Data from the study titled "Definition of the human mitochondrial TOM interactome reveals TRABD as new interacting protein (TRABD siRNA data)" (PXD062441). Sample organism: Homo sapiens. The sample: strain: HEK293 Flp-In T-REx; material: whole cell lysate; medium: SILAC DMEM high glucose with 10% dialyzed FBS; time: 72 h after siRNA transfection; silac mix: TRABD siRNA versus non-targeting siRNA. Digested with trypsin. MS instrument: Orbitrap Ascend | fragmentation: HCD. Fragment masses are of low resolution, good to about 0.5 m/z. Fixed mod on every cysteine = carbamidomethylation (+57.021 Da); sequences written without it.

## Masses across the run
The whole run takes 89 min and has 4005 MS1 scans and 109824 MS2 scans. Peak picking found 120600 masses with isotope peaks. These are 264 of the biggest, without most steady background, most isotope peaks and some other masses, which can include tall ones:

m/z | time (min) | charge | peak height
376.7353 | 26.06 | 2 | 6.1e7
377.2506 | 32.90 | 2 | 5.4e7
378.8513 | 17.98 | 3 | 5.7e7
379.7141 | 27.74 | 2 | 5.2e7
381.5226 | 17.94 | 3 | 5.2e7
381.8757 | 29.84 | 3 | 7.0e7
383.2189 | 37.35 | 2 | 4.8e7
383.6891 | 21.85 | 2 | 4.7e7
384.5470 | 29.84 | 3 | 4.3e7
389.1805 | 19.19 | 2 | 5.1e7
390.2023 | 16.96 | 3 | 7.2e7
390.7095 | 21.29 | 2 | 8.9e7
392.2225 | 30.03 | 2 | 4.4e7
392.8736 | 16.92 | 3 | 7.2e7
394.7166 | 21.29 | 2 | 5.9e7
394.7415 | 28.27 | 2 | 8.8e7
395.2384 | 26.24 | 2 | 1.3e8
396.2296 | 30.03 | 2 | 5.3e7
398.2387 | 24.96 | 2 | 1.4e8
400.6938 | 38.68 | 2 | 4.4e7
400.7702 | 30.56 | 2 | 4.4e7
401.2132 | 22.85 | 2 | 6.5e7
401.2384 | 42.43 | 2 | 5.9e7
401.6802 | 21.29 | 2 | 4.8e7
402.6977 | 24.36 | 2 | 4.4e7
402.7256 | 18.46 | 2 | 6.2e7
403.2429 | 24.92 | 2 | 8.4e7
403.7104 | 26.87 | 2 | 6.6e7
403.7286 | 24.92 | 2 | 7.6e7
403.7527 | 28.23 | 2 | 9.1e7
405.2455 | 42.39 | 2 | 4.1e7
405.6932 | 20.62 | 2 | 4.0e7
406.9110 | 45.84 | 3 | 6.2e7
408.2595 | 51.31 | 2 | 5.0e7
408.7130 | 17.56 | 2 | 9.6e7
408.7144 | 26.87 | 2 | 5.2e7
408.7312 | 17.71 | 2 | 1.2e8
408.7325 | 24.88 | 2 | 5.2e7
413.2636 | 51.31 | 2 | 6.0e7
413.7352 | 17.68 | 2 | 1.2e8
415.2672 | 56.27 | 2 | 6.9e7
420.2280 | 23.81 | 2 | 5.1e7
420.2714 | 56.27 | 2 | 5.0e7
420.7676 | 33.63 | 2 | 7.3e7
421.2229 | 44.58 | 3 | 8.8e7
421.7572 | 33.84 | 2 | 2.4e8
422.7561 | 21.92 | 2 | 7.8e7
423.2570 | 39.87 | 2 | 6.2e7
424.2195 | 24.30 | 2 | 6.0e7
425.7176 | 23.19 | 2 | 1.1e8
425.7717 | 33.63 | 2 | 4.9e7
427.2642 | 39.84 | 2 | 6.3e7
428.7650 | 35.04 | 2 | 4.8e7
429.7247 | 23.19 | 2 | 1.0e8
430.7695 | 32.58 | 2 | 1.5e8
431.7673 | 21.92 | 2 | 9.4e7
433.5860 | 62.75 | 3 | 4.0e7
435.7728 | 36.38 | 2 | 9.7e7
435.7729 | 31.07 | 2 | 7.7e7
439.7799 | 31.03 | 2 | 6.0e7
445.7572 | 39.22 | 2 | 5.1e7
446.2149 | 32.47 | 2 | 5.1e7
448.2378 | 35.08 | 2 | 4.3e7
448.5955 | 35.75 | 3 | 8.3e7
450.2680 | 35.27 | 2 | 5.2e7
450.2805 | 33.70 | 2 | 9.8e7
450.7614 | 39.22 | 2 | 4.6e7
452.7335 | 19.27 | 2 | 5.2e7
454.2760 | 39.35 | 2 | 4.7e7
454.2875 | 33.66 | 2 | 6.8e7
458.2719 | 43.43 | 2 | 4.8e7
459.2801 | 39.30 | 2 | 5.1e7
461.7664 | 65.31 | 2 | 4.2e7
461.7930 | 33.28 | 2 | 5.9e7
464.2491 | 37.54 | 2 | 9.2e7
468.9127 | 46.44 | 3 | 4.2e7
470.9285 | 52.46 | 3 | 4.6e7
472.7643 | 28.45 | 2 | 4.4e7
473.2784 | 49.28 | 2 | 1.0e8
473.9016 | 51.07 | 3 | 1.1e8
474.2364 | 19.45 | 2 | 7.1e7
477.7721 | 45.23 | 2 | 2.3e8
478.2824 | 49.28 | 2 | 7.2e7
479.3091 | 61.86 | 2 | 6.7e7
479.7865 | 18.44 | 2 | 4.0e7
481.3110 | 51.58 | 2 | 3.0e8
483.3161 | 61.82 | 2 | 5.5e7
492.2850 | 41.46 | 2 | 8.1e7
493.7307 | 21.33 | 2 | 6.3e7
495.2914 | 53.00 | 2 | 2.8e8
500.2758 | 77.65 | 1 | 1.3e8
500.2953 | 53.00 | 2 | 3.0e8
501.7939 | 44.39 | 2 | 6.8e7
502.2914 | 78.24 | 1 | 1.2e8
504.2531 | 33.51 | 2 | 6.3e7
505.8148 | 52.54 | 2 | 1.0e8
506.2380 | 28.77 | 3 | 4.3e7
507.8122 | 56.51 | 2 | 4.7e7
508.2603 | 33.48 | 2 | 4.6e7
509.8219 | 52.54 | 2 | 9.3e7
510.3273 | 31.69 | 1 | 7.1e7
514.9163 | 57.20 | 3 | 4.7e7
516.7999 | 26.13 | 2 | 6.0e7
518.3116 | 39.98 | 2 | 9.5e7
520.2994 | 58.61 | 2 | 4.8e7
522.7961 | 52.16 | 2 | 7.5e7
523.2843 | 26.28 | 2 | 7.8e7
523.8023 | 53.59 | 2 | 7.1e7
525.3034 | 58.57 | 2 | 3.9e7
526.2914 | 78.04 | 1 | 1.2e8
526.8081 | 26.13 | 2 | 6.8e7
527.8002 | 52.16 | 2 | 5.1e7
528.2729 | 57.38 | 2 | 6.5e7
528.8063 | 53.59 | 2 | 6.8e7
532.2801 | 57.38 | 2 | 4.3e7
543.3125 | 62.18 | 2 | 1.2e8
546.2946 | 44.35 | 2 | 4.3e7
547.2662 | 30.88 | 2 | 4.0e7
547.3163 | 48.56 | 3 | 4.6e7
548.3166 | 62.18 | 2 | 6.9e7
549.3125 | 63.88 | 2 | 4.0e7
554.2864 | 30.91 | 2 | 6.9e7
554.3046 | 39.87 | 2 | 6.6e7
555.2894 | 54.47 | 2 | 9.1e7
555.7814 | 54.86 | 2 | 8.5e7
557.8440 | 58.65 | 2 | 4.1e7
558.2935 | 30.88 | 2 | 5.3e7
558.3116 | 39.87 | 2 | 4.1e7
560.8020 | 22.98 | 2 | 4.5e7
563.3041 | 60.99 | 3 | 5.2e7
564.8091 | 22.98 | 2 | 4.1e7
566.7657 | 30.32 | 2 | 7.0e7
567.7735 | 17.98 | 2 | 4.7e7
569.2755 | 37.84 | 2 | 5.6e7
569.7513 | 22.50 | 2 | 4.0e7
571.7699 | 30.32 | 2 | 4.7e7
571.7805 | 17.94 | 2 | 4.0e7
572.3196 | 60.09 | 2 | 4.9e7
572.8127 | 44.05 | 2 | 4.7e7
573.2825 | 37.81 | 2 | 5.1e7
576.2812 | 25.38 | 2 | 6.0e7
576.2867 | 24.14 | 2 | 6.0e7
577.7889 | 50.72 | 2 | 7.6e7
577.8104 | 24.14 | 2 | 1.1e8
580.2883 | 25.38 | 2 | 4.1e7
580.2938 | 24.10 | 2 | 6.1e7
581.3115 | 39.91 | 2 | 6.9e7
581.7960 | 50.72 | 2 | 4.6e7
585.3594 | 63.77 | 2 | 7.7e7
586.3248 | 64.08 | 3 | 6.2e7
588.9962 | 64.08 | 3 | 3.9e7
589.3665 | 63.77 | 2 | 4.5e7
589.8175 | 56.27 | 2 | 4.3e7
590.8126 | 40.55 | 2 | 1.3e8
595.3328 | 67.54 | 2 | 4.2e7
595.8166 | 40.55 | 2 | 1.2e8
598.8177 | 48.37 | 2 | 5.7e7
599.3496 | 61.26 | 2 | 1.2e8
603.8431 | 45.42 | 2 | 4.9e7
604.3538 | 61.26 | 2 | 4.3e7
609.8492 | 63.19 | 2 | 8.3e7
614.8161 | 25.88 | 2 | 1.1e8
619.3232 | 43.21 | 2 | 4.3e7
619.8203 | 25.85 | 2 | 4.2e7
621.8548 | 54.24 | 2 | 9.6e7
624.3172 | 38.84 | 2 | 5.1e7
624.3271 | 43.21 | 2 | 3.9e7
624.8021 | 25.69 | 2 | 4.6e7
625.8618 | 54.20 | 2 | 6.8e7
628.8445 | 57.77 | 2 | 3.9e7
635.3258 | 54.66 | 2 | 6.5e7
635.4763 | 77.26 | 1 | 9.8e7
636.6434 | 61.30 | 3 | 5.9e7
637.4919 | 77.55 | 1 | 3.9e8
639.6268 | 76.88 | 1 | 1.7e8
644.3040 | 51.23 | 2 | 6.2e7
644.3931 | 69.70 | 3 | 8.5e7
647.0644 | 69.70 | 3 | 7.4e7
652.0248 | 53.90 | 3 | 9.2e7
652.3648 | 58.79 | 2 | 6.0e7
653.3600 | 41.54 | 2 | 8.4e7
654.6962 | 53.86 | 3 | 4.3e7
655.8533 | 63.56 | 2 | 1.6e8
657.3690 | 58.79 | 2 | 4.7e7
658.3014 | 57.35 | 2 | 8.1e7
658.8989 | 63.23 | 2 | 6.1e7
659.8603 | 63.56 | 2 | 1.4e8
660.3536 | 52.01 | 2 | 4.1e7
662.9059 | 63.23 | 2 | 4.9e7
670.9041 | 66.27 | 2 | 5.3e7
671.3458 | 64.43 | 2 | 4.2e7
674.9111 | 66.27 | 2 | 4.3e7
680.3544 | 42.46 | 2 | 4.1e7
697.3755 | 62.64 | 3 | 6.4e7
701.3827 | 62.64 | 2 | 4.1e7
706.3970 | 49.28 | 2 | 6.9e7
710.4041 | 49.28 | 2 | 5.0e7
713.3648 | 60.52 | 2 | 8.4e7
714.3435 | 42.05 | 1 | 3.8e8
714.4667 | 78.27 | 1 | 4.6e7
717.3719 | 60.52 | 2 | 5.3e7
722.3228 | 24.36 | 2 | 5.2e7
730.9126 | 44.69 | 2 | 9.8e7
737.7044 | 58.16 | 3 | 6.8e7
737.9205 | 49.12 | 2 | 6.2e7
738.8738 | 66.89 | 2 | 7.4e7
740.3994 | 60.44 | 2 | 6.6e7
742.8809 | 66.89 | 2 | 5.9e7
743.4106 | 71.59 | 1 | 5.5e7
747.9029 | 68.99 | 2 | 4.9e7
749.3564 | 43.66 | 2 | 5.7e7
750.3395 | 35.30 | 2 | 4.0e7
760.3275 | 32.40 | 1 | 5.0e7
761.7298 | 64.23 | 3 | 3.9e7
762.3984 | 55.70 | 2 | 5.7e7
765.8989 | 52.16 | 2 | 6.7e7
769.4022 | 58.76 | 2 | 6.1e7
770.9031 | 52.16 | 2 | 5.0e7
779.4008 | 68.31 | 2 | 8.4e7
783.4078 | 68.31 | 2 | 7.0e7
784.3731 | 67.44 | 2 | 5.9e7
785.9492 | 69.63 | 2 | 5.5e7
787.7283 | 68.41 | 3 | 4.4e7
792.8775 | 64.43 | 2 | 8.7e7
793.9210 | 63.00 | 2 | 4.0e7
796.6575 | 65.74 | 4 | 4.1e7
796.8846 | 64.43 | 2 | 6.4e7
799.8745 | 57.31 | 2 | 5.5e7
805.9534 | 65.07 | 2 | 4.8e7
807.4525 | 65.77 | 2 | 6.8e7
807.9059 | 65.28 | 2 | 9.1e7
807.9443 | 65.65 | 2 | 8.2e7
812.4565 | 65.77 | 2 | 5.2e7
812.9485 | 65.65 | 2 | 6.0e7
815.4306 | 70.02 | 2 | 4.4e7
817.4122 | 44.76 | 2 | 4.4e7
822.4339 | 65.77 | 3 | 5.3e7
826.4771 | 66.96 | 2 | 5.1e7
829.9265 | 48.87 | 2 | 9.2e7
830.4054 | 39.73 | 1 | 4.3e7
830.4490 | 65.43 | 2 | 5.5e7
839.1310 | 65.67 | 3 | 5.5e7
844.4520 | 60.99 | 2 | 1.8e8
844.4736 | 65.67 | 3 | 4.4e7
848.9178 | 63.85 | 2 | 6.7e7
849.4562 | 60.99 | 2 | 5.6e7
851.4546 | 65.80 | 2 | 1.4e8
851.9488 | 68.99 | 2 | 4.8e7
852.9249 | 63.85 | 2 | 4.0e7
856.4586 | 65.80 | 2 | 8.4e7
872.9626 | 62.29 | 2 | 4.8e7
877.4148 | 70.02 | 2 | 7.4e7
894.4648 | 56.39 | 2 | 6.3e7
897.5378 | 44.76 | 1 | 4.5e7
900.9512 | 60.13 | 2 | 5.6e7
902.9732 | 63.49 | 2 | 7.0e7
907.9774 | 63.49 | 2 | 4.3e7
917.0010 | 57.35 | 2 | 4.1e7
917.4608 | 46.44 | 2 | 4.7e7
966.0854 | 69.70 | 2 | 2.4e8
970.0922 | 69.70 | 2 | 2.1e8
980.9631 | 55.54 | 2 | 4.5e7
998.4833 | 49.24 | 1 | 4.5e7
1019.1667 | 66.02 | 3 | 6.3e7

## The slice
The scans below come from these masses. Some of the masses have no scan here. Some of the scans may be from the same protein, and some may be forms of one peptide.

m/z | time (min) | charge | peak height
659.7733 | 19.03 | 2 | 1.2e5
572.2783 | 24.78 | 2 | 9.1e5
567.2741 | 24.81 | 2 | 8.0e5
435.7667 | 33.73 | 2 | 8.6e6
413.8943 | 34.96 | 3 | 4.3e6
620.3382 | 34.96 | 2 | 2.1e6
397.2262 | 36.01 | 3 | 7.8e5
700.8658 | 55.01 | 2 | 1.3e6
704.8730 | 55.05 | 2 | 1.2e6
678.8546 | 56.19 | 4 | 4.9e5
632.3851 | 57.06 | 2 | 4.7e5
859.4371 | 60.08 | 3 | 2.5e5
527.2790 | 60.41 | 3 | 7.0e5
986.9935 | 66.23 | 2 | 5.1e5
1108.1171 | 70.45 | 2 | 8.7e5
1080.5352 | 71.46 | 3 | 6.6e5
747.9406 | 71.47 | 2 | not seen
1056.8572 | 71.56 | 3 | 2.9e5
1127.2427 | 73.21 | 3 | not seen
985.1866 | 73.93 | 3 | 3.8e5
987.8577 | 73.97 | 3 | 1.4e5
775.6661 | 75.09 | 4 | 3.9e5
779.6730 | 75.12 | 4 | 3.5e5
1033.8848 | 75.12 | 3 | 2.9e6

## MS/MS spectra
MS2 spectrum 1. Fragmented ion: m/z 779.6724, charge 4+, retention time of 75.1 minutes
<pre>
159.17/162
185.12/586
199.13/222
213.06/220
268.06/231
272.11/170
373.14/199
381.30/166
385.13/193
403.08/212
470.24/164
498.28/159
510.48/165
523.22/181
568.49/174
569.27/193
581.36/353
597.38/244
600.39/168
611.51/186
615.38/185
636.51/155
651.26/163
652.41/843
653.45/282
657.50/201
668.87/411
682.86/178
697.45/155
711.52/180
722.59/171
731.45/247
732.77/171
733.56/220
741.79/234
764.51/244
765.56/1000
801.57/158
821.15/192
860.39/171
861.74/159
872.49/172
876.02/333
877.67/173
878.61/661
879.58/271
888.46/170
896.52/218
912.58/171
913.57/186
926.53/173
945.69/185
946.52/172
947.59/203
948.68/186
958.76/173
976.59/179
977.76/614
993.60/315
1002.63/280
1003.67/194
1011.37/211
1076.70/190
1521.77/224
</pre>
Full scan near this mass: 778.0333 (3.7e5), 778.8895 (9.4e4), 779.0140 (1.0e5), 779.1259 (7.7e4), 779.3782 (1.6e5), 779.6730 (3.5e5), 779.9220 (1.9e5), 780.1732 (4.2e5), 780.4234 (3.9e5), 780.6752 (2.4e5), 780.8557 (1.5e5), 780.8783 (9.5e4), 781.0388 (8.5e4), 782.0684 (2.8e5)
Peptide: VLCELADLQDK[Label:13C(6)15N(2)]EVGDGTTSVVIIAAELLK[Label:13C(6)15N(2)]
Conf.: 99%
Peak assignments:
mz,ion
381.30,y3
510.48,y4
581.36,y5
652.41,y6
765.56,y7
878.61,y8
977.76,y9
1076.70,y10
872.49,y25+++
213.06,b2
373.14,b3
615.38,b5
1521.77,b13
876.02,b16++
926.53,b17++
597.38,b5-H2O
896.52,b8-H2O
185.12,a2
653.45,y6 M+1
879.58,y8 M+1

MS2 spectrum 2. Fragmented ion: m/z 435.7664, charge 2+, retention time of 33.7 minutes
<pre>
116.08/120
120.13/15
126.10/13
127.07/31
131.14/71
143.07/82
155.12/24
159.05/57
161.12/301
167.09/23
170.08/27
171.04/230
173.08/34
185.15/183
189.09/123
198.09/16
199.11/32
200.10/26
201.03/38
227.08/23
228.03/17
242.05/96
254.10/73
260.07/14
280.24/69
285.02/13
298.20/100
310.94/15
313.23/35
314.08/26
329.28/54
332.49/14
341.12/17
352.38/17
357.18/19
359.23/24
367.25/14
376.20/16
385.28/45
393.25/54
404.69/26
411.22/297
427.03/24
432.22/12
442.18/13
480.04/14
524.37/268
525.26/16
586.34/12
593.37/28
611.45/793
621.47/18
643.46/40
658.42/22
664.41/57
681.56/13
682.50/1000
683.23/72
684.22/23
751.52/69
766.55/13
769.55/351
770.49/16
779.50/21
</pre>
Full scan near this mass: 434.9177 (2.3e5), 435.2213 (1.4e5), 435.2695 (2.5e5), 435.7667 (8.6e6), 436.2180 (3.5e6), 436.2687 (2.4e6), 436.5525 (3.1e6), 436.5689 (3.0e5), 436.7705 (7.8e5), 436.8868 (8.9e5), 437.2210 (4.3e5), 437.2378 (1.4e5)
Peptide: TSASIILR[Label:13C(6)15N(4)]
Conf.: 99%
Peak assignments:
mz,ion
185.15,y1
298.20,y2
411.22,y3
524.37,y4
611.45,y5
682.50,y6
769.55,y7
385.28,y7++
189.09,b2
167.09,y1-H2O
280.24,y2-H2O
393.25,y3-H2O
593.37,y5-H2O
664.41,y6-H2O
751.52,y7-H2O
171.04,b2-H2O
242.05,b3-H2O
329.28,b4-H2O
161.12,a2
658.42,a7
525.26,y4 M+1
770.49,y7 M+1

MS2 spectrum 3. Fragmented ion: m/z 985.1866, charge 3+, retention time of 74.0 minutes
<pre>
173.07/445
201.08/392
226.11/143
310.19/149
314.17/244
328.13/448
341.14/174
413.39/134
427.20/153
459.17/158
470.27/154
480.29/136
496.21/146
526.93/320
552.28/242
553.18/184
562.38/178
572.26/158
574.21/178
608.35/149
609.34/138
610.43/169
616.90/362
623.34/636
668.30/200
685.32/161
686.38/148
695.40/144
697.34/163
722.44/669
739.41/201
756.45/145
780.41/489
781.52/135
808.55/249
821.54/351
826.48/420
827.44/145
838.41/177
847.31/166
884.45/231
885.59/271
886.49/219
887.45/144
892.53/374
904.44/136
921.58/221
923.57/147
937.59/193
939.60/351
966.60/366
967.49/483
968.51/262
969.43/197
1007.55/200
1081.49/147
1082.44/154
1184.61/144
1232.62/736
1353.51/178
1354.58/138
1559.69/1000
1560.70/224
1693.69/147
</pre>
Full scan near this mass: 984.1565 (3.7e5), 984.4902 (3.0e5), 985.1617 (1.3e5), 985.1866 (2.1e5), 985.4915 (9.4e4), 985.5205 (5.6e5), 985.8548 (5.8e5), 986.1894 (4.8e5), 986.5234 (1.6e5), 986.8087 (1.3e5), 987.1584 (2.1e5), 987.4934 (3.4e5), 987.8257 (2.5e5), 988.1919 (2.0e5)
Peptide: TVLLSLQALLAAAEPDDPQDAVVANQYK
Conf.: 99%
Peak assignments:
mz,ion
310.19,y2
552.28,y4
623.34,y5
722.44,y6
821.54,y7
892.53,y8
1007.55,y9
1232.62,y11
616.90,y11++
1559.69,y14
780.41,y14++
201.08,b2
314.17,b3
427.20,b4
826.48,b8
939.60,b9
470.27,b9++
526.93,b10++
562.38,b11++
808.55,b8-H2O
921.58,b9-H2O
173.07,a2
827.44,b8 M+1
1560.70,y14 M+1

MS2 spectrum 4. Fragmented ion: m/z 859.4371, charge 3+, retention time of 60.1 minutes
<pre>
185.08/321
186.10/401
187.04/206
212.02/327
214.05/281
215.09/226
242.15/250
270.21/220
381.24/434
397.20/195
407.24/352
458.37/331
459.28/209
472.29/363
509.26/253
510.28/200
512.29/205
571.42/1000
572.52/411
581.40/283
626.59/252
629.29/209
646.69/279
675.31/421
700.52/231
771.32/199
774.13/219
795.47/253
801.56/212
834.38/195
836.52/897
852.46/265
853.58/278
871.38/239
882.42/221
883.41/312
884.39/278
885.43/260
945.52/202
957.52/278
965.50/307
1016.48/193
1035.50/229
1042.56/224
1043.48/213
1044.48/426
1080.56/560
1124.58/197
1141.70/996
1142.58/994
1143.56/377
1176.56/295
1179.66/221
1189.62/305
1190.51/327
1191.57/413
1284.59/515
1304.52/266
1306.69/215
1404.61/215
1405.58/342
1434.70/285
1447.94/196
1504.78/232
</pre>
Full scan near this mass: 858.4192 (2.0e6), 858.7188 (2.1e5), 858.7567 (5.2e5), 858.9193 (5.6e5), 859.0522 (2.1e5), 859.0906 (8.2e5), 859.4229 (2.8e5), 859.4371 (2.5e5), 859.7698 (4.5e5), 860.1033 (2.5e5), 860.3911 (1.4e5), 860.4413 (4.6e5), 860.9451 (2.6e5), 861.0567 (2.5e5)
Peptide: VLR[Label:13C(6)15N(4)]PPGGGSNFSLGFDEPTEQPVR[Label:13C(6)15N(4)]
Conf.: 90%
Peak assignments:
mz,ion
185.08,y1
381.24,y3
509.26,y4
836.52,y7
965.50,y8
1080.56,y9
1284.59,y11
945.52,b10
1179.66,b12
646.69,b13++
675.31,b14++
871.38,b17++
581.40,b12-H2O++
853.58,precursor-H2O+++

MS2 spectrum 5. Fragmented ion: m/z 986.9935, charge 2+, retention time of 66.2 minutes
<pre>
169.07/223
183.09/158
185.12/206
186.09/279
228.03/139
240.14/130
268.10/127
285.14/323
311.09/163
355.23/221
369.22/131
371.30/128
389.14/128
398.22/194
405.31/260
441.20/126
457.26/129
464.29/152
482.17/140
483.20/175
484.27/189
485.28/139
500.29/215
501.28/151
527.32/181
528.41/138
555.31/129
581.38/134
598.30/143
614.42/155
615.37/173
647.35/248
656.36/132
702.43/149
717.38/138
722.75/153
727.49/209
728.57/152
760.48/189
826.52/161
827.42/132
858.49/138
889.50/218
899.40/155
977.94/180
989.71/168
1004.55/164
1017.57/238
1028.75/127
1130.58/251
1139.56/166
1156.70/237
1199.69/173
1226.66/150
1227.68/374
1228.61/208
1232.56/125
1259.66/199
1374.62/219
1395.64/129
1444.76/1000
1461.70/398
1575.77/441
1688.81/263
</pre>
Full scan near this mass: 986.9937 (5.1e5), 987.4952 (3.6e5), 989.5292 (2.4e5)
Peptide: GQVLNSDELQELYEGLR[Label:13C(6)15N(4)]
Conf.: 99%
Peak assignments:
mz,ion
185.12,y1
355.23,y3
484.27,y4
647.35,y5
760.48,y6
889.50,y7
1017.57,y8
1130.58,y9
1259.66,y10
1374.62,y11
1461.70,y12
1575.77,y13
1688.81,y14
186.09,b2
285.14,b3
398.22,b4
1444.76,y12-NH3
169.07,b2-NH3
268.10,b3-NH3
581.38,b6-H2O
977.94,precursor-H2O++

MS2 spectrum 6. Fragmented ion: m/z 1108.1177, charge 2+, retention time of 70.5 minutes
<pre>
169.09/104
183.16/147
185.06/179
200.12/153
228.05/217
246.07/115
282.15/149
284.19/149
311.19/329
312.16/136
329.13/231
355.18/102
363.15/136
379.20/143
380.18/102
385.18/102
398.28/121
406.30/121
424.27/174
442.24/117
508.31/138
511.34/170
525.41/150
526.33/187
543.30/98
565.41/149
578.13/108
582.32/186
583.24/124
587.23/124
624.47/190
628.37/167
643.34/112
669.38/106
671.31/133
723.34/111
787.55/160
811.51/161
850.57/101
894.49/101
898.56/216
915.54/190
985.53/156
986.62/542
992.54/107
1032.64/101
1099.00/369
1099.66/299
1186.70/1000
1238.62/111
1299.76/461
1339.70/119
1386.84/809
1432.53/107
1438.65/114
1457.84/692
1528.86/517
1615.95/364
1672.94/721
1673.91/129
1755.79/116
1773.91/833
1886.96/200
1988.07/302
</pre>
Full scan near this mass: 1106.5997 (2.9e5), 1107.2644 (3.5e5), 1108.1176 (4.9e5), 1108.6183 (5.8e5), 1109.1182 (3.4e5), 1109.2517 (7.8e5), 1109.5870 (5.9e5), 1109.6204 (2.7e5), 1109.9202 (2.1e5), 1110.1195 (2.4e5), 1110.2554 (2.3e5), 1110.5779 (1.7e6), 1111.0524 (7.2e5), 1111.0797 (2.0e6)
Peptide: QVTITGSAASISLAQYLINVR[Label:13C(6)15N(4)]
Conf.: 99%
Peak assignments:
mz,ion
185.06,y1
284.19,y2
398.28,y3
511.34,y4
624.47,y5
787.55,y6
915.54,y7
986.62,y8
1099.66,y9
1186.70,y10
1299.76,y11
1386.84,y12
1457.84,y13
1528.86,y14
1615.95,y15
1672.94,y16
1773.91,y17
1886.96,y18
1988.07,y19
228.05,b2
329.13,b3
442.24,b4
543.30,b5
985.53,y19-H2O++
311.19,b3-H2O
424.27,b4-H2O
525.41,b5-H2O
526.33,b5-NH3
582.32,b6-H2O
669.38,b7-H2O
811.51,b9-H2O
200.12,a2
898.56,b10-H2O or y7-NH3
1099.00,precursor-H2O++
1673.91,y16 M+1

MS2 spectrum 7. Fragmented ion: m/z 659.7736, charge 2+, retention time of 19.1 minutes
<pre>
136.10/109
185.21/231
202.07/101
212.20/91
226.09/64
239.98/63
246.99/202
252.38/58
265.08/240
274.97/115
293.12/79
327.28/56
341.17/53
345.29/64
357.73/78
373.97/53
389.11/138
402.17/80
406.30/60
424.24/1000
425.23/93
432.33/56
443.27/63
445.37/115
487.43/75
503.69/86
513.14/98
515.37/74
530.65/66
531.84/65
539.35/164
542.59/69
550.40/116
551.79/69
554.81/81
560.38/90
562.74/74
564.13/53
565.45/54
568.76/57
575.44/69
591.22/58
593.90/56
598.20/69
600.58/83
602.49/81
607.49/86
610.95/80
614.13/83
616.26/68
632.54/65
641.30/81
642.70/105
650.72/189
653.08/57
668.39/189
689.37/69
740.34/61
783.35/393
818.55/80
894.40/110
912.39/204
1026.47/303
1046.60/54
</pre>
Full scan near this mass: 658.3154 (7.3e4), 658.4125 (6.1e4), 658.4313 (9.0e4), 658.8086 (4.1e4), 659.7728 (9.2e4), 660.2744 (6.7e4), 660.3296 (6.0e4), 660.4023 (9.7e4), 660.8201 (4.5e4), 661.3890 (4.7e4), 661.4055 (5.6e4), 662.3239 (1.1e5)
Peptide: EYNEDEDPAAR[Label:13C(6)15N(4)]
Conf.: 99%
Peak assignments:
mz,ion
185.21,y1
327.28,y3
424.24,y4
539.35,y5
668.39,y6
783.35,y7
912.39,y8
1026.47,y9
293.12,b2
406.30,y4-H2O
894.40,y8-H2O
389.11,b3-H2O
265.08,a2
650.72,precursor-H2O++
136.10,Y immonium
425.23,y4 M+1

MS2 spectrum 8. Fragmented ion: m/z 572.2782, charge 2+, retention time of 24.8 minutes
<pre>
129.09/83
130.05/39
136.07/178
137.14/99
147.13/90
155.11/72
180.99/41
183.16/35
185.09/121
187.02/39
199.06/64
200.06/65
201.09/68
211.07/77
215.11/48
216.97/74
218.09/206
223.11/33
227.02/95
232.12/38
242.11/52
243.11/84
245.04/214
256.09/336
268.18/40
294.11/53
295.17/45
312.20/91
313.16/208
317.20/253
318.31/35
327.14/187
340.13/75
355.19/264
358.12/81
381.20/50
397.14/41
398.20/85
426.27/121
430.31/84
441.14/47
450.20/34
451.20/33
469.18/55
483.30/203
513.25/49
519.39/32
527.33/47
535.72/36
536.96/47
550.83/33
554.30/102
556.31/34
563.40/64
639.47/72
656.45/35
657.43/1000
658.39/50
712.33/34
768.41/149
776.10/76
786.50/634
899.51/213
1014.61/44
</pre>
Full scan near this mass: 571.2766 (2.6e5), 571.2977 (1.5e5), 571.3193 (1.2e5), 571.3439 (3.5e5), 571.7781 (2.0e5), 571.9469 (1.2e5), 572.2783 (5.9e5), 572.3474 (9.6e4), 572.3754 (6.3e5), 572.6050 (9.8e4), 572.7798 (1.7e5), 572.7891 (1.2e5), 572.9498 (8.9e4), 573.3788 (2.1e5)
Peptide: EDLESSGLQR[Label:13C(6)15N(4)]
Conf.: 99%
Peak assignments:
mz,ion
185.09,y1
313.16,y2
426.27,y3
483.30,y4
657.43,y6
786.50,y7
899.51,y8
450.20,y8++
1014.61,y9
245.04,b2
358.12,b3
768.41,y7-H2O
227.02,b2-H2O
340.13,b3-H2O
469.18,b4-H2O
556.31,b5-H2O
563.40,precursor-H2O++
658.39,y6 M+1

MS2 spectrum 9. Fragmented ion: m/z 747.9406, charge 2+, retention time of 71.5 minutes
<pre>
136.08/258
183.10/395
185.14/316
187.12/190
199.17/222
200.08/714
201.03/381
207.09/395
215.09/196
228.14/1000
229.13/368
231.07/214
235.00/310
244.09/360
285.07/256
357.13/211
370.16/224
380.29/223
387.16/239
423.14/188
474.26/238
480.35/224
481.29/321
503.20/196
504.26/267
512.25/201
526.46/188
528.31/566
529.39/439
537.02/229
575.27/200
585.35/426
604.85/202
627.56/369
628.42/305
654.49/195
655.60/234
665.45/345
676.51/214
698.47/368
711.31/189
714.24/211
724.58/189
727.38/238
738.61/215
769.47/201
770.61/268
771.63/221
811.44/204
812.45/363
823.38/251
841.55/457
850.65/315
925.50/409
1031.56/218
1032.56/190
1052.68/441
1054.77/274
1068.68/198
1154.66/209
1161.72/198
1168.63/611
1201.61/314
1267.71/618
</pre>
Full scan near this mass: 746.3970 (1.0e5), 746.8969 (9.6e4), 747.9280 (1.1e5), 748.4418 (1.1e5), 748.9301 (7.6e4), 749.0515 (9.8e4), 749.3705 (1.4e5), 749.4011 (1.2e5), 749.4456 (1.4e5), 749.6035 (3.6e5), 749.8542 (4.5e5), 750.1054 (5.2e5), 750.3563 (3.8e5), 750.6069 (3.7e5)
Peptide: NIISLLNVFTPQK[Label:13C(6)15N(2)]
Conf.: 99%
Peak assignments:
mz,ion
380.29,y3
481.29,y4
727.38,y6
841.55,y7
1154.66,y10
1267.71,y11
228.14,b2
654.49,b6
823.38,y7-H2O
200.08,a2

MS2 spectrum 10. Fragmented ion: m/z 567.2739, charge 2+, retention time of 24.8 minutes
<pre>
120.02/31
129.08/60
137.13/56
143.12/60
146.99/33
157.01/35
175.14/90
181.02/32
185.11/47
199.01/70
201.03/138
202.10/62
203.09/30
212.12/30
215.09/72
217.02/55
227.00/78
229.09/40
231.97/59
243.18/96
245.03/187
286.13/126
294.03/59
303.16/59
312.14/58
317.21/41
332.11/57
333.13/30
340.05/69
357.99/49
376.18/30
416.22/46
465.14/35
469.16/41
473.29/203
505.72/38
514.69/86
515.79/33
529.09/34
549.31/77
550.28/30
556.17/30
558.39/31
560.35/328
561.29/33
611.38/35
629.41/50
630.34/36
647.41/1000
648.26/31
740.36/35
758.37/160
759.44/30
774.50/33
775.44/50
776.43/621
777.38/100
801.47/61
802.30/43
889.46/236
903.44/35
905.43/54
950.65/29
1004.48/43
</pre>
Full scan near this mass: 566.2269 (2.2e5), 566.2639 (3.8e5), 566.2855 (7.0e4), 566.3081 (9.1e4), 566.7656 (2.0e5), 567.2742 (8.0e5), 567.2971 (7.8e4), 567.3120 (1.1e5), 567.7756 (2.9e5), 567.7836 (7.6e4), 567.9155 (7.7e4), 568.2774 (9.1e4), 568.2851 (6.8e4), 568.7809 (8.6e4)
Relative to scan 8, the neutral mass is about 10.01 Da lighter. The peaks in common include that scan's b2. Shifted by that mass: that scan's y1 to 175.14, y2 to 303.16, y3 to 416.22, y4 to 473.29, y6 to 647.41.
Peptide: EDLESSGLQR
Conf.: 99%
Peak assignments:
mz,ion
175.14,y1
303.16,y2
416.22,y3
473.29,y4
560.35,y5
647.41,y6
776.43,y7
889.46,y8
1004.48,y9
245.03,b2
286.13,y2-NH3
629.41,y6-H2O
758.37,y7-H2O
227.00,b2-H2O
469.16,b4-H2O
556.17,b5-H2O
217.02,a2
561.29,y5 M+1
648.26,y6 M+1
777.38,y7 M+1

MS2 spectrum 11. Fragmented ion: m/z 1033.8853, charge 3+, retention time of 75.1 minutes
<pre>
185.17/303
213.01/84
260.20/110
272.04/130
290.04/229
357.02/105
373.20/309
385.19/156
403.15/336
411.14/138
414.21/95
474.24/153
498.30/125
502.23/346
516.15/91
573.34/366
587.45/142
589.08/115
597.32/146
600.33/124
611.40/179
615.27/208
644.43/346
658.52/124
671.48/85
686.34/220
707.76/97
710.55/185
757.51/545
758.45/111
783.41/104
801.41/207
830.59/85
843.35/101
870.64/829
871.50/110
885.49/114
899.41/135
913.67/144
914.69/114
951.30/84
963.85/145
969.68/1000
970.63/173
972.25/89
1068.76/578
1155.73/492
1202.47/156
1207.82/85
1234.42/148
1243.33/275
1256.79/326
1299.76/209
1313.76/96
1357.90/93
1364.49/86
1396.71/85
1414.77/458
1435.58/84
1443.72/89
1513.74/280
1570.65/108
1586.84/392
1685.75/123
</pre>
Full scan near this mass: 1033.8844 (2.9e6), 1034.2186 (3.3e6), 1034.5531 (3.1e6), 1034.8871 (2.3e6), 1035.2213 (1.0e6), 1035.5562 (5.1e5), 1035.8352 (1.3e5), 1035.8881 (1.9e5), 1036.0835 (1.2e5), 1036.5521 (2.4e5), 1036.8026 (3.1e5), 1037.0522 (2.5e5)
Peptide: VLCELADLQDKEVGDGTTSVVIIAAELLK
Conf.: 99%
Peak assignments:
mz,ion
260.20,y2
573.34,y5
644.43,y6
757.51,y7
870.64,y8
969.68,y9
1068.76,y10
1155.73,y11
1256.79,y12
1357.90,y13
1586.84,y16
972.25,y19++
1207.82,y23++
1243.33,y24++
213.01,b2
615.27,b5
686.34,b6
801.41,b7
1513.74,b13
1570.65,b14
1685.75,b15
597.32,b5-H2O
783.41,b7-H2O
1396.71,b12-H2O
913.67,b17-H2O++
185.17,a2
474.24,a4
373.20,b3 or y3
502.23,b4 or y4
707.76,b12++ or y14++
843.35,b15++ or y17++
1299.76,y25++ or b25++
1364.49,y26++ or b26++
1414.77,y14 or b12
758.45,y7 M+1
871.50,y8 M+1
970.63,y9 M+1

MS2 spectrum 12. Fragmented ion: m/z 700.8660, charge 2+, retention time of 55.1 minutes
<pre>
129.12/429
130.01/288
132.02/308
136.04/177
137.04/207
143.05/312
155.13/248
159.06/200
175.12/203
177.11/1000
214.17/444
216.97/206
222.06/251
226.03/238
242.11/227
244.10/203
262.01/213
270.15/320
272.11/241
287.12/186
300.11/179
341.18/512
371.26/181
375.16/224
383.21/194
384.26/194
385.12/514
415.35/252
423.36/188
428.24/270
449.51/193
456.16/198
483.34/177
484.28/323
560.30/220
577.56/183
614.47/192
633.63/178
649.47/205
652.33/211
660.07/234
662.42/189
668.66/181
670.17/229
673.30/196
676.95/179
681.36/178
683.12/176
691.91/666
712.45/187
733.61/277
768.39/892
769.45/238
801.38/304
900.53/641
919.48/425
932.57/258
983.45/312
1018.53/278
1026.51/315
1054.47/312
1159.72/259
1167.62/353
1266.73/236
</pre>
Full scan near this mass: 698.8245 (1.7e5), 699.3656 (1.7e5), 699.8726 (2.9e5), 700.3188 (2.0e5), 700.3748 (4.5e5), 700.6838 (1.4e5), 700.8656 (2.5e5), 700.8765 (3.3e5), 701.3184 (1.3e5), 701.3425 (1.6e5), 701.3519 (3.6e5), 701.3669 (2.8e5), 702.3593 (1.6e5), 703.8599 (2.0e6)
Peptide: QICVVMLESPPK
Conf.: 99%
Peak assignments:
mz,ion
244.10,y2
341.18,y3
428.24,y4
801.38,y7
900.53,y8
1159.72,y10
242.11,b2
129.12,y1-H2O
652.33,y6-H2O
385.12,b3-NH3
484.28,b4-NH3
214.17,a2
691.91,precursor-H2O++

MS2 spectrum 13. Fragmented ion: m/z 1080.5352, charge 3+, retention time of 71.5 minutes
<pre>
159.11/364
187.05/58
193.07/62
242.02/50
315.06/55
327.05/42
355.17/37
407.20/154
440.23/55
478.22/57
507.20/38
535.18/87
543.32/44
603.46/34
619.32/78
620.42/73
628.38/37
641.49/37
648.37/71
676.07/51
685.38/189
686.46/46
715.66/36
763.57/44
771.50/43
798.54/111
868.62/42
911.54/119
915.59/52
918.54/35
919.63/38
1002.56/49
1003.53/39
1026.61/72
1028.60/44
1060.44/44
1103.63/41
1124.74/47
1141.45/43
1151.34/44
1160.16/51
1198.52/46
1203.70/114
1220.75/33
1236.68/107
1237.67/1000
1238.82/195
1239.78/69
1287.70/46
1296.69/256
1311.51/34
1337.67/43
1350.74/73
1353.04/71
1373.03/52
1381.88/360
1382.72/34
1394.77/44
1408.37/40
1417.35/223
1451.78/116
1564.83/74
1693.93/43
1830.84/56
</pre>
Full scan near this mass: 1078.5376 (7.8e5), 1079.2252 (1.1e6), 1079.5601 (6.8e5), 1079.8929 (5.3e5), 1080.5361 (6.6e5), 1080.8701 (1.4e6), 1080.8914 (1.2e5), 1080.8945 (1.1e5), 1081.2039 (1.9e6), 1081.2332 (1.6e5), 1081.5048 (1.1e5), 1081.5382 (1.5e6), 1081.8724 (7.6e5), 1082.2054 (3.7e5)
Peptide: GYWAGLDASAQTTSHELTIPNDLIGCIIGR[Label:13C(6)15N(4)]
Conf.: 99%
Peak assignments:
mz,ion
242.02,y2
355.17,y3
628.38,y5
685.38,y6
798.54,y7
911.54,y8
1026.61,y9
1237.67,y11
619.32,y11++
1350.74,y12
676.07,y12++
1451.78,y13
1564.83,y14
1693.93,y15
1830.84,y16
1124.74,y20++
1160.16,y21++
1203.70,y22++
1296.69,y24++
1381.88,y26++
1417.35,y27++
407.20,b3
478.22,b4
535.18,b5
648.37,b6
1287.70,y24-H2O++
1408.37,y27-H2O++
193.07,a2
507.20,a5
159.11,W immonium
686.46,y6 M+1
1238.82,y11 M+1

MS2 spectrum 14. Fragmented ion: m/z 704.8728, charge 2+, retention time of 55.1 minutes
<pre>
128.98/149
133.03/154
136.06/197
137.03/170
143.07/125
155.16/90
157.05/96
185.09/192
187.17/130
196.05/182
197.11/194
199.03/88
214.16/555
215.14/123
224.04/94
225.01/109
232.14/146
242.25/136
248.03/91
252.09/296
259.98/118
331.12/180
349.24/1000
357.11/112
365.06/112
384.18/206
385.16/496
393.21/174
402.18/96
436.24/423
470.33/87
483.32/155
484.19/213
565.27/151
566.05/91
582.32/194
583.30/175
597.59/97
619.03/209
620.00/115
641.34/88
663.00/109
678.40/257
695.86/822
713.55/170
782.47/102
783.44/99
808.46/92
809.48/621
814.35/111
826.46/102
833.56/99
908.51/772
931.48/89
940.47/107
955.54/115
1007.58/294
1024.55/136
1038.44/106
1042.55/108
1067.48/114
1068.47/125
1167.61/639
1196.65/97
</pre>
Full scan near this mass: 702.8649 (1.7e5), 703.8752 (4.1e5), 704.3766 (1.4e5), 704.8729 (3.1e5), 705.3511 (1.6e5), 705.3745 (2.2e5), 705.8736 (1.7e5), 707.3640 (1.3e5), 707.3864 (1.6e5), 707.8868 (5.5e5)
Against scan 12, the neutral mass is about 8.01 Da heavier. Shared peaks include scan 12's b2. Shifted by that mass: that scan's y2 to 252.09, y3 to 349.24, y4 to 436.24, y7 to 809.48, y8 to 908.51.
Peptide: QICVVMLESPPK[Label:13C(6)15N(2)]
Conf.: 99%
Peak assignments:
mz,ion
155.16,y1
252.09,y2
349.24,y3
436.24,y4
565.27,y5
678.40,y6
809.48,y7
908.51,y8
1007.58,y9
1167.61,y10
242.25,b2
402.18,b3
384.18,b3-H2O
385.16,b3-NH3
483.32,b4-H2O
484.19,b4-NH3
582.32,b5-H2O
826.46,b7-H2O
955.54,b8-H2O
1042.55,b9-H2O
214.16,a2
695.86,precursor-H2O++

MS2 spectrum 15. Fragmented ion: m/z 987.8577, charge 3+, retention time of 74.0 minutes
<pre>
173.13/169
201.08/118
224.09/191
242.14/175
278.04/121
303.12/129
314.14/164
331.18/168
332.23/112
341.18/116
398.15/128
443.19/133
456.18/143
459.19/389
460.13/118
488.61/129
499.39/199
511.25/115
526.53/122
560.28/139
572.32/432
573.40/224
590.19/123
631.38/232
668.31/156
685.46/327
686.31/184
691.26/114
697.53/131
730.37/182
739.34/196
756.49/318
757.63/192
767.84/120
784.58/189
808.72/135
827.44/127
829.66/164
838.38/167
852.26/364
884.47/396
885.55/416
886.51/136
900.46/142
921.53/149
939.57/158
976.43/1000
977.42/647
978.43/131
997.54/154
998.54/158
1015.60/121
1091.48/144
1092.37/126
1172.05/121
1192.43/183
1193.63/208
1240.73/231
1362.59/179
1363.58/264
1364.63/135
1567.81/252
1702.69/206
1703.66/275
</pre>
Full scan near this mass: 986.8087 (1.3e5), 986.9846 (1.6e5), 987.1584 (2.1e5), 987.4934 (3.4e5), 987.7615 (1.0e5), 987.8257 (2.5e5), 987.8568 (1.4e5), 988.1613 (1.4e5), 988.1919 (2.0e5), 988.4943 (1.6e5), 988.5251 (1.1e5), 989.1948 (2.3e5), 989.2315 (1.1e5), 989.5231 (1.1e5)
Compared with scan 3, this peptide measures about 8.01 Da heavier. The peaks in common include that scan's b2, b3 and b9. Shifted by that mass: scan 3's y4 to 560.28, y5 to 631.38, y6 to 730.37, y7 to 829.66, y8 to 900.46.
Peptide: TVLLSLQALLAAAEPDDPQDAVVANQYK[Label:13C(6)15N(2)]
Conf.: 99%
Peak assignments:
mz,ion
560.28,y4
631.38,y5
730.37,y6
829.66,y7
900.46,y8
1015.60,y9
572.32,y10++
1240.73,y11
1567.81,y14
784.58,y14++
884.47,y16++
201.08,b2
314.14,b3
939.57,b9
997.54,y9-H2O
998.54,y9-NH3
921.53,b9-H2O
173.13,a2

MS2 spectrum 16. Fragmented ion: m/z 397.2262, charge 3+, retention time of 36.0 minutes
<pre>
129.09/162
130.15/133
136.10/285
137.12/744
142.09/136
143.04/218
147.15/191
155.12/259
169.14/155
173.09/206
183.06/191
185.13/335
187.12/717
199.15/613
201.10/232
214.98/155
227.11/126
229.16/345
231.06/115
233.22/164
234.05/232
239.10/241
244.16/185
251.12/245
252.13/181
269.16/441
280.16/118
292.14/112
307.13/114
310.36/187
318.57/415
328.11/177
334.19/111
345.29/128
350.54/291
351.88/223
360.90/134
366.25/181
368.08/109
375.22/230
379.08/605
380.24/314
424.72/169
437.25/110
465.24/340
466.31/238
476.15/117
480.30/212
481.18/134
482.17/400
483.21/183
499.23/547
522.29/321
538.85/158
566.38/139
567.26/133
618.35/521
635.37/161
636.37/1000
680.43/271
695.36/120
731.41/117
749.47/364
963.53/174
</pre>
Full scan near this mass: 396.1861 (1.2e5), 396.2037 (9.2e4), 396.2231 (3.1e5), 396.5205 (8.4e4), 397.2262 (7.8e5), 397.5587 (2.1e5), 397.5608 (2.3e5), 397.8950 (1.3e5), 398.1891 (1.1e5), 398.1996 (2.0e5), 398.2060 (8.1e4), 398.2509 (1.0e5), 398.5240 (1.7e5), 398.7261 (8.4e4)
Peptide: LLDVIHTENK[Label:13C(6)15N(2)]
Conf.: 99%
Peak assignments:
mz,ion
155.12,y1
269.16,y2
499.23,y4
636.37,y5
318.57,y5++
749.47,y6
375.22,y6++
424.72,y7++
963.53,y8
482.17,y8++
538.85,y9++
227.11,b2
137.12,y1-H2O
251.12,y2-H2O
731.41,y6-H2O
199.15,a2

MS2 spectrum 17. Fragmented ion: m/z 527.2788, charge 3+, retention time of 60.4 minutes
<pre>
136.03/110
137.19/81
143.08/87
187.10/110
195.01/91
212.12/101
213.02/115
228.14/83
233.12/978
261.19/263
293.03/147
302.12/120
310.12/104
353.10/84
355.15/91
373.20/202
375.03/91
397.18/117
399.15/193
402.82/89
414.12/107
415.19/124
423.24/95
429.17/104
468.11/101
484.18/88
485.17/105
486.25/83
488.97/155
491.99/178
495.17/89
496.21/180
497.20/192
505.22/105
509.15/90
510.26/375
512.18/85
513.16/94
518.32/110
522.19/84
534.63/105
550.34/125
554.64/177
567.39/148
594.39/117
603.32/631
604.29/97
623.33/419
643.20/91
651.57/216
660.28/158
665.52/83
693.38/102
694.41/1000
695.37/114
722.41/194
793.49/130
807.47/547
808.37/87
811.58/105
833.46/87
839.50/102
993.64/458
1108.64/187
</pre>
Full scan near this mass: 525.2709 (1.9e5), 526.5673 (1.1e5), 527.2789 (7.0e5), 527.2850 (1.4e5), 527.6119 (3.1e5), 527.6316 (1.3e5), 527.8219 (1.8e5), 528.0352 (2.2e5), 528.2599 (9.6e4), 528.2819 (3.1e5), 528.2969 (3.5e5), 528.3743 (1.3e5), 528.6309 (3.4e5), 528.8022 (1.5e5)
Peptide: FINPDWIALHTSR[Label:13C(6)15N(4)]
Conf.: 99%
Peak assignments:
mz,ion
373.20,y3
187.10,y3++
510.26,y4
623.33,y5
694.41,y6
807.47,y7
993.64,y8
497.20,y8++
1108.64,y9
603.32,y10++
660.28,y11++
261.19,b2
233.12,a2
695.37,y6 M+1
808.37,y7 M+1

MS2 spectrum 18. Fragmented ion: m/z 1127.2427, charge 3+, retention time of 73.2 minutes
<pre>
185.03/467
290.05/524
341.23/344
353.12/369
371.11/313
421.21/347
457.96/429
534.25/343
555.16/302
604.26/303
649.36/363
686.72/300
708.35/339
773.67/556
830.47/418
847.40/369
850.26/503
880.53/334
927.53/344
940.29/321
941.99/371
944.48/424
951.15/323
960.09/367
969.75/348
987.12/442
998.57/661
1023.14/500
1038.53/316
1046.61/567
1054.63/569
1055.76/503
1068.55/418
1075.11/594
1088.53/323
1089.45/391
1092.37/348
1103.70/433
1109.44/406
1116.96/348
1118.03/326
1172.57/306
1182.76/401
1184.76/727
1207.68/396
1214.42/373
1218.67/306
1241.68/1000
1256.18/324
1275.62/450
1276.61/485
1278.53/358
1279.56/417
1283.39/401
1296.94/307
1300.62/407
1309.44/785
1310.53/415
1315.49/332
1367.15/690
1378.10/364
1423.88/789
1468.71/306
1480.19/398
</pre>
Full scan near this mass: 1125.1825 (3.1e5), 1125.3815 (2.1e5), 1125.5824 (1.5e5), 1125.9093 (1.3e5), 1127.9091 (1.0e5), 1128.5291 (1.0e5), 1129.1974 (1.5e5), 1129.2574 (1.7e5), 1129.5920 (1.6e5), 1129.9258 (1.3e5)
Peptide: AFAMIIDK[Label:13C(6)15N(2)]LEEDISSSMTNSTAASR[Label:13C(6)15N(4)]PPVTLR[Label:13C(6)15N(4)]
Conf.: 90%
Peak assignments:
mz,ion
185.03,y1
1275.62,y12
941.99,y18++
998.57,y19++
1241.68,y23++
1309.44,y24++
1367.15,y25++
1423.88,y26++
1480.19,y27++
1054.63,y29+++
1103.70,y30+++
290.05,b3
421.21,b4
534.25,b5
1182.76,b22++
686.72,y13-H2O++ or y13-NH3++

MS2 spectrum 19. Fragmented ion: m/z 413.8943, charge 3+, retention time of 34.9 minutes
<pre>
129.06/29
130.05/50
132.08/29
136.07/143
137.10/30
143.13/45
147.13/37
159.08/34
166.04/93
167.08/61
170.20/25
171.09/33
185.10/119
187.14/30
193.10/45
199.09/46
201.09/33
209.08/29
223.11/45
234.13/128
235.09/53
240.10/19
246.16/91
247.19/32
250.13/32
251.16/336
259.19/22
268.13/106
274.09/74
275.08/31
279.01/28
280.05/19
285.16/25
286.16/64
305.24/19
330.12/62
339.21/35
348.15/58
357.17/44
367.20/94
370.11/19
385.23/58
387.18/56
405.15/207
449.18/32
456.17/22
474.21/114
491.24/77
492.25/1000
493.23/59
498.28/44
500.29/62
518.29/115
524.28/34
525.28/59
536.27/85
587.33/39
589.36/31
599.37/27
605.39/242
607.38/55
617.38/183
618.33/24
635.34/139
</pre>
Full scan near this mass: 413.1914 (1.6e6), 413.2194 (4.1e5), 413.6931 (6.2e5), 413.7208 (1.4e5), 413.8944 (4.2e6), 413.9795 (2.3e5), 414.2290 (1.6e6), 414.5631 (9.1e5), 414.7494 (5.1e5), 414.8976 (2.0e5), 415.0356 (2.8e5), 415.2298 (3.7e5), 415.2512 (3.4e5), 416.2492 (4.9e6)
Peptide: IHPTSVISGYR[Label:13C(6)15N(4)]
Conf.: 99%
Peak assignments:
mz,ion
185.10,y1
405.15,y3
492.25,y4
605.39,y5
251.16,b2
449.18,b4
536.27,b5
635.34,b6
474.21,y4-H2O
234.13,b2-NH3
518.29,b5-H2O
223.11,a2
136.07,Y immonium
493.23,y4 M+1

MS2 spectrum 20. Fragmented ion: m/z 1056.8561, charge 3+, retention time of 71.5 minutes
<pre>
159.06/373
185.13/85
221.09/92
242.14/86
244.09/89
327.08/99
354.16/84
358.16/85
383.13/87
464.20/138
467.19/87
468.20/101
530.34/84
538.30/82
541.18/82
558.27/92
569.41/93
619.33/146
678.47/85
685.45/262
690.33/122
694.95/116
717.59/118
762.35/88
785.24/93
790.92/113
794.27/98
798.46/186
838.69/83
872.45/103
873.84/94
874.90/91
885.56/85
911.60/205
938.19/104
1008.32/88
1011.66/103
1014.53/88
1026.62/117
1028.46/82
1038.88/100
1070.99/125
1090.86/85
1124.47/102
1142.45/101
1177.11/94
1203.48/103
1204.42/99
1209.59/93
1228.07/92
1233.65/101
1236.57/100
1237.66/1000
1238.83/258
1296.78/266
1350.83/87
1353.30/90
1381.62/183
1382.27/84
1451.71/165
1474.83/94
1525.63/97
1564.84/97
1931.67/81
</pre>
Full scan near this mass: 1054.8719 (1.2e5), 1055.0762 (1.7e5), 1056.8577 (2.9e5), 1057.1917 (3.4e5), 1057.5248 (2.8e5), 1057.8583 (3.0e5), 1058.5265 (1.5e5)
Peptide: GYWGLDASAQTTSHELTIPNDLIGCIIGR[Label:13C(6)15N(4)]
Conf.: 99%
Peak assignments:
mz,ion
185.13,y1
242.14,y2
468.20,y4
685.45,y6
798.46,y7
911.60,y8
1026.62,y9
1237.66,y11
619.33,y11++
1350.83,y12
1451.71,y13
1564.84,y14
1124.47,y20++
1203.48,y22++
1296.78,y24++
1353.30,y25++
1381.62,y26++
1474.83,y27++
221.09,b2
464.20,b4
838.69,y15-H2O++
1177.11,b22-H2O++
1233.65,b12-H2O or b23-H2O++
159.06,W immonium
1238.83,y11 M+1

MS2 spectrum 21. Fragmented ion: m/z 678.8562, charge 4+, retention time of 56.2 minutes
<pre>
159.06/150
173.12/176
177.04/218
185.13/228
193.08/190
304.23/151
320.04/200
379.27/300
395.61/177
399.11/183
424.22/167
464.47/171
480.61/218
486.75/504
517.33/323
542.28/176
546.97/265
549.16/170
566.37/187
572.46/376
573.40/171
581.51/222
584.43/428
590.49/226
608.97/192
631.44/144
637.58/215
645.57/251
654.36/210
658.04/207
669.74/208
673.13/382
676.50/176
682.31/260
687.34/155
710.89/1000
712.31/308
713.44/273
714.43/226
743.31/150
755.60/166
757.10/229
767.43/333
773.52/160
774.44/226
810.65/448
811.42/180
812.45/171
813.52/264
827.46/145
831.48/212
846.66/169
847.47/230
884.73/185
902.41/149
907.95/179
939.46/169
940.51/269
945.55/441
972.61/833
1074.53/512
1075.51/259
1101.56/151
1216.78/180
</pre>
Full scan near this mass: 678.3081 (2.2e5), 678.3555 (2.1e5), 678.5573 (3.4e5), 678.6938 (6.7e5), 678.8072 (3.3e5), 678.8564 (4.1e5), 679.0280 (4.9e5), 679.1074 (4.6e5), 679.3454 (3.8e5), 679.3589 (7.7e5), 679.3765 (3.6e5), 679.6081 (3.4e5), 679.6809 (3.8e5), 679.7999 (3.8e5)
Compared with scan 4, the neutral mass is about 136.11 Da heavier. The peaks in common include scan 4's b10. Moved by the same mass: scan 4's y3 to 517.33 (y4 here), y4 to 645.57 (y5 here), y7 to 972.61 (y8 here), y8 to 1101.56 (y9 here), y9 to 1216.78 (y10 here).
Peptide: VLR[Label:13C(6)15N(4)]PPGGGSNFSLGFDEPTEQPVR[Label:13C(6)15N(4)]K[Label:13C(6)15N(2)]
Conf.: 99%
Peak assignments:
mz,ion
517.33,y4
645.57,y5
774.44,y6
972.61,y8
486.75,y8++
1101.56,y9
1216.78,y10
608.97,y10++
710.89,y12++
767.43,y13++
810.65,y14++
884.73,y15++
379.27,b3
687.34,b7
831.48,b9
945.55,b10
546.97,b11++
590.49,b12++
304.23,y2-NH3
813.52,b9-H2O
1074.53,b11-H2O
581.51,b12-H2O++
185.13,a2
1075.51,b11-H2O M+1

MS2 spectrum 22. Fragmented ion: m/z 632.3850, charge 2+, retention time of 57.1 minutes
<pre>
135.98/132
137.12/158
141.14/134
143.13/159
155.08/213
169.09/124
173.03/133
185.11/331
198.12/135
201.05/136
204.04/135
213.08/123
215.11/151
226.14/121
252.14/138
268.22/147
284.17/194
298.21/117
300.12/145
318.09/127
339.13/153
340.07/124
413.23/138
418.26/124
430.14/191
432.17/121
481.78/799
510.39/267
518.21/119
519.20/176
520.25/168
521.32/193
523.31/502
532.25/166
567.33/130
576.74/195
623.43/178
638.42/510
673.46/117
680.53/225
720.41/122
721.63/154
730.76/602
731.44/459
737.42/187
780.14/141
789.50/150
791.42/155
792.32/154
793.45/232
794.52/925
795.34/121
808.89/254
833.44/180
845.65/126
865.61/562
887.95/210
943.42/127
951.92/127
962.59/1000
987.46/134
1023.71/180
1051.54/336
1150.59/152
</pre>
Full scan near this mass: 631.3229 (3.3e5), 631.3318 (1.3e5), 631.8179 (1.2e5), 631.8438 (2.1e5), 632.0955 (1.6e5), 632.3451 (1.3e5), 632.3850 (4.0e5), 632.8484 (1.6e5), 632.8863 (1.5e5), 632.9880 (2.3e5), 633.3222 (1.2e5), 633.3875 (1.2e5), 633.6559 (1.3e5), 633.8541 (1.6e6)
Peptide: LSTPAGVQVILR[Label:13C(6)15N(4)]
Conf.: 99%
Peak assignments:
mz,ion
185.11,y1
298.21,y2
510.39,y4
638.42,y5
794.52,y7
865.61,y8
962.59,y9
481.78,y9++
1150.59,y11
201.05,b2
523.31,y10-H2O++
284.17,b3-H2O
173.03,a2
737.42,y6 or b8-NH3
623.43,precursor-H2O++
795.34,y7 M+1

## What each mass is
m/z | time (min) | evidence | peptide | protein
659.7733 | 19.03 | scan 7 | EYNEDEDPAAR[Label:13C(6)15N(4)] | IK
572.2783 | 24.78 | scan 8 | EDLESSGLQR[Label:13C(6)15N(4)] | JPT1
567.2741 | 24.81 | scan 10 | EDLESSGLQR | JPT1
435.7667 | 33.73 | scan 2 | TSASIILR[Label:13C(6)15N(4)] | TCP1
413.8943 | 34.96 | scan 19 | IHPTSVISGYR[Label:13C(6)15N(4)] | TCP1
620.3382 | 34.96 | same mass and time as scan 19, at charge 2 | IHPTSVISGYR[Label:13C(6)15N(4)] | TCP1
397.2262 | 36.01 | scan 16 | LLDVIHTENK[Label:13C(6)15N(2)] | CDK2
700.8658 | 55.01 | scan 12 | QICVVMLESPPK | a variant or close relative of PCBP2
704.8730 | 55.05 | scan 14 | QICVVMLESPPK[Label:13C(6)15N(2)] | a variant or close relative of PCBP2
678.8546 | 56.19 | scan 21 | VLR[Label:13C(6)15N(4)]PPGGGSNFSLGFDEPTEQPVR[Label:13C(6)15N(4)]K[Label:13C(6)15N(2)] | JPT1
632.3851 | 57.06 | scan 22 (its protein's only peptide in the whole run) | LSTPAGVQVILR[Label:13C(6)15N(4)] | MRPL34 (rests on one peptide)
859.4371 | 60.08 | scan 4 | VLR[Label:13C(6)15N(4)]PPGGGSNFSLGFDEPTEQPVR[Label:13C(6)15N(4)] | JPT1
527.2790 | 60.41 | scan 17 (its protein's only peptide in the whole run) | FINPDWIALHTSR[Label:13C(6)15N(4)] | ALG6 (rests on one peptide)
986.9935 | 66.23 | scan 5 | GQVLNSDELQELYEGLR[Label:13C(6)15N(4)] | PDXK
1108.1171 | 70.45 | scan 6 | QVTITGSAASISLAQYLINVR[Label:13C(6)15N(4)] | PCBP2
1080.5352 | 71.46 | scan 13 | GYWAGLDASAQTTSHELTIPNDLIGCIIGR[Label:13C(6)15N(4)] | a variant or close relative of PCBP2
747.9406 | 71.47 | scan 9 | NIISLLNVFTPQK[Label:13C(6)15N(2)] | MAPK9 (or a close relative)
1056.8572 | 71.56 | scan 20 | GYWGLDASAQTTSHELTIPNDLIGCIIGR[Label:13C(6)15N(4)] | PCBP2
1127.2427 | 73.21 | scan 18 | AFAMIIDK[Label:13C(6)15N(2)]LEEDISSSMTNSTAASR[Label:13C(6)15N(4)]PPVTLR[Label:13C(6)15N(4)] | PCBP2
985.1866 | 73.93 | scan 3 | TVLLSLQALLAAAEPDDPQDAVVANQYK | UBE2K
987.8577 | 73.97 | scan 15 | TVLLSLQALLAAAEPDDPQDAVVANQYK[Label:13C(6)15N(2)] | UBE2K
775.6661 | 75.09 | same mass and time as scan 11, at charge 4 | VLCELADLQDKEVGDGTTSVVIIAAELLK | TCP1
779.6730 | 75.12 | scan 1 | VLCELADLQDK[Label:13C(6)15N(2)]EVGDGTTSVVIIAAELLK[Label:13C(6)15N(2)] | TCP1
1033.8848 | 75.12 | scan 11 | VLCELADLQDKEVGDGTTSVVIIAAELLK | TCP1

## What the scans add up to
- Scans 1, 2, 11 and 19: 3 peptides of T-complex protein 1 subunit alpha (TCP1, P17987). These scans cover residues 74-102, 112-122 and 371-378 of its 556 residues.
- Scans 4, 8, 10 and 21: 3 peptides of Jupiter microtubule associated homolog 1 (JPT1, Q9UK76). These scans cover residues 20-44 and 75-84 of its 154 residues.
- Scans 6, 12, 13, 14, 18 and 20: 5 peptides of Poly(rC)-binding protein 2 (PCBP2, Q15366) or of its close relatives.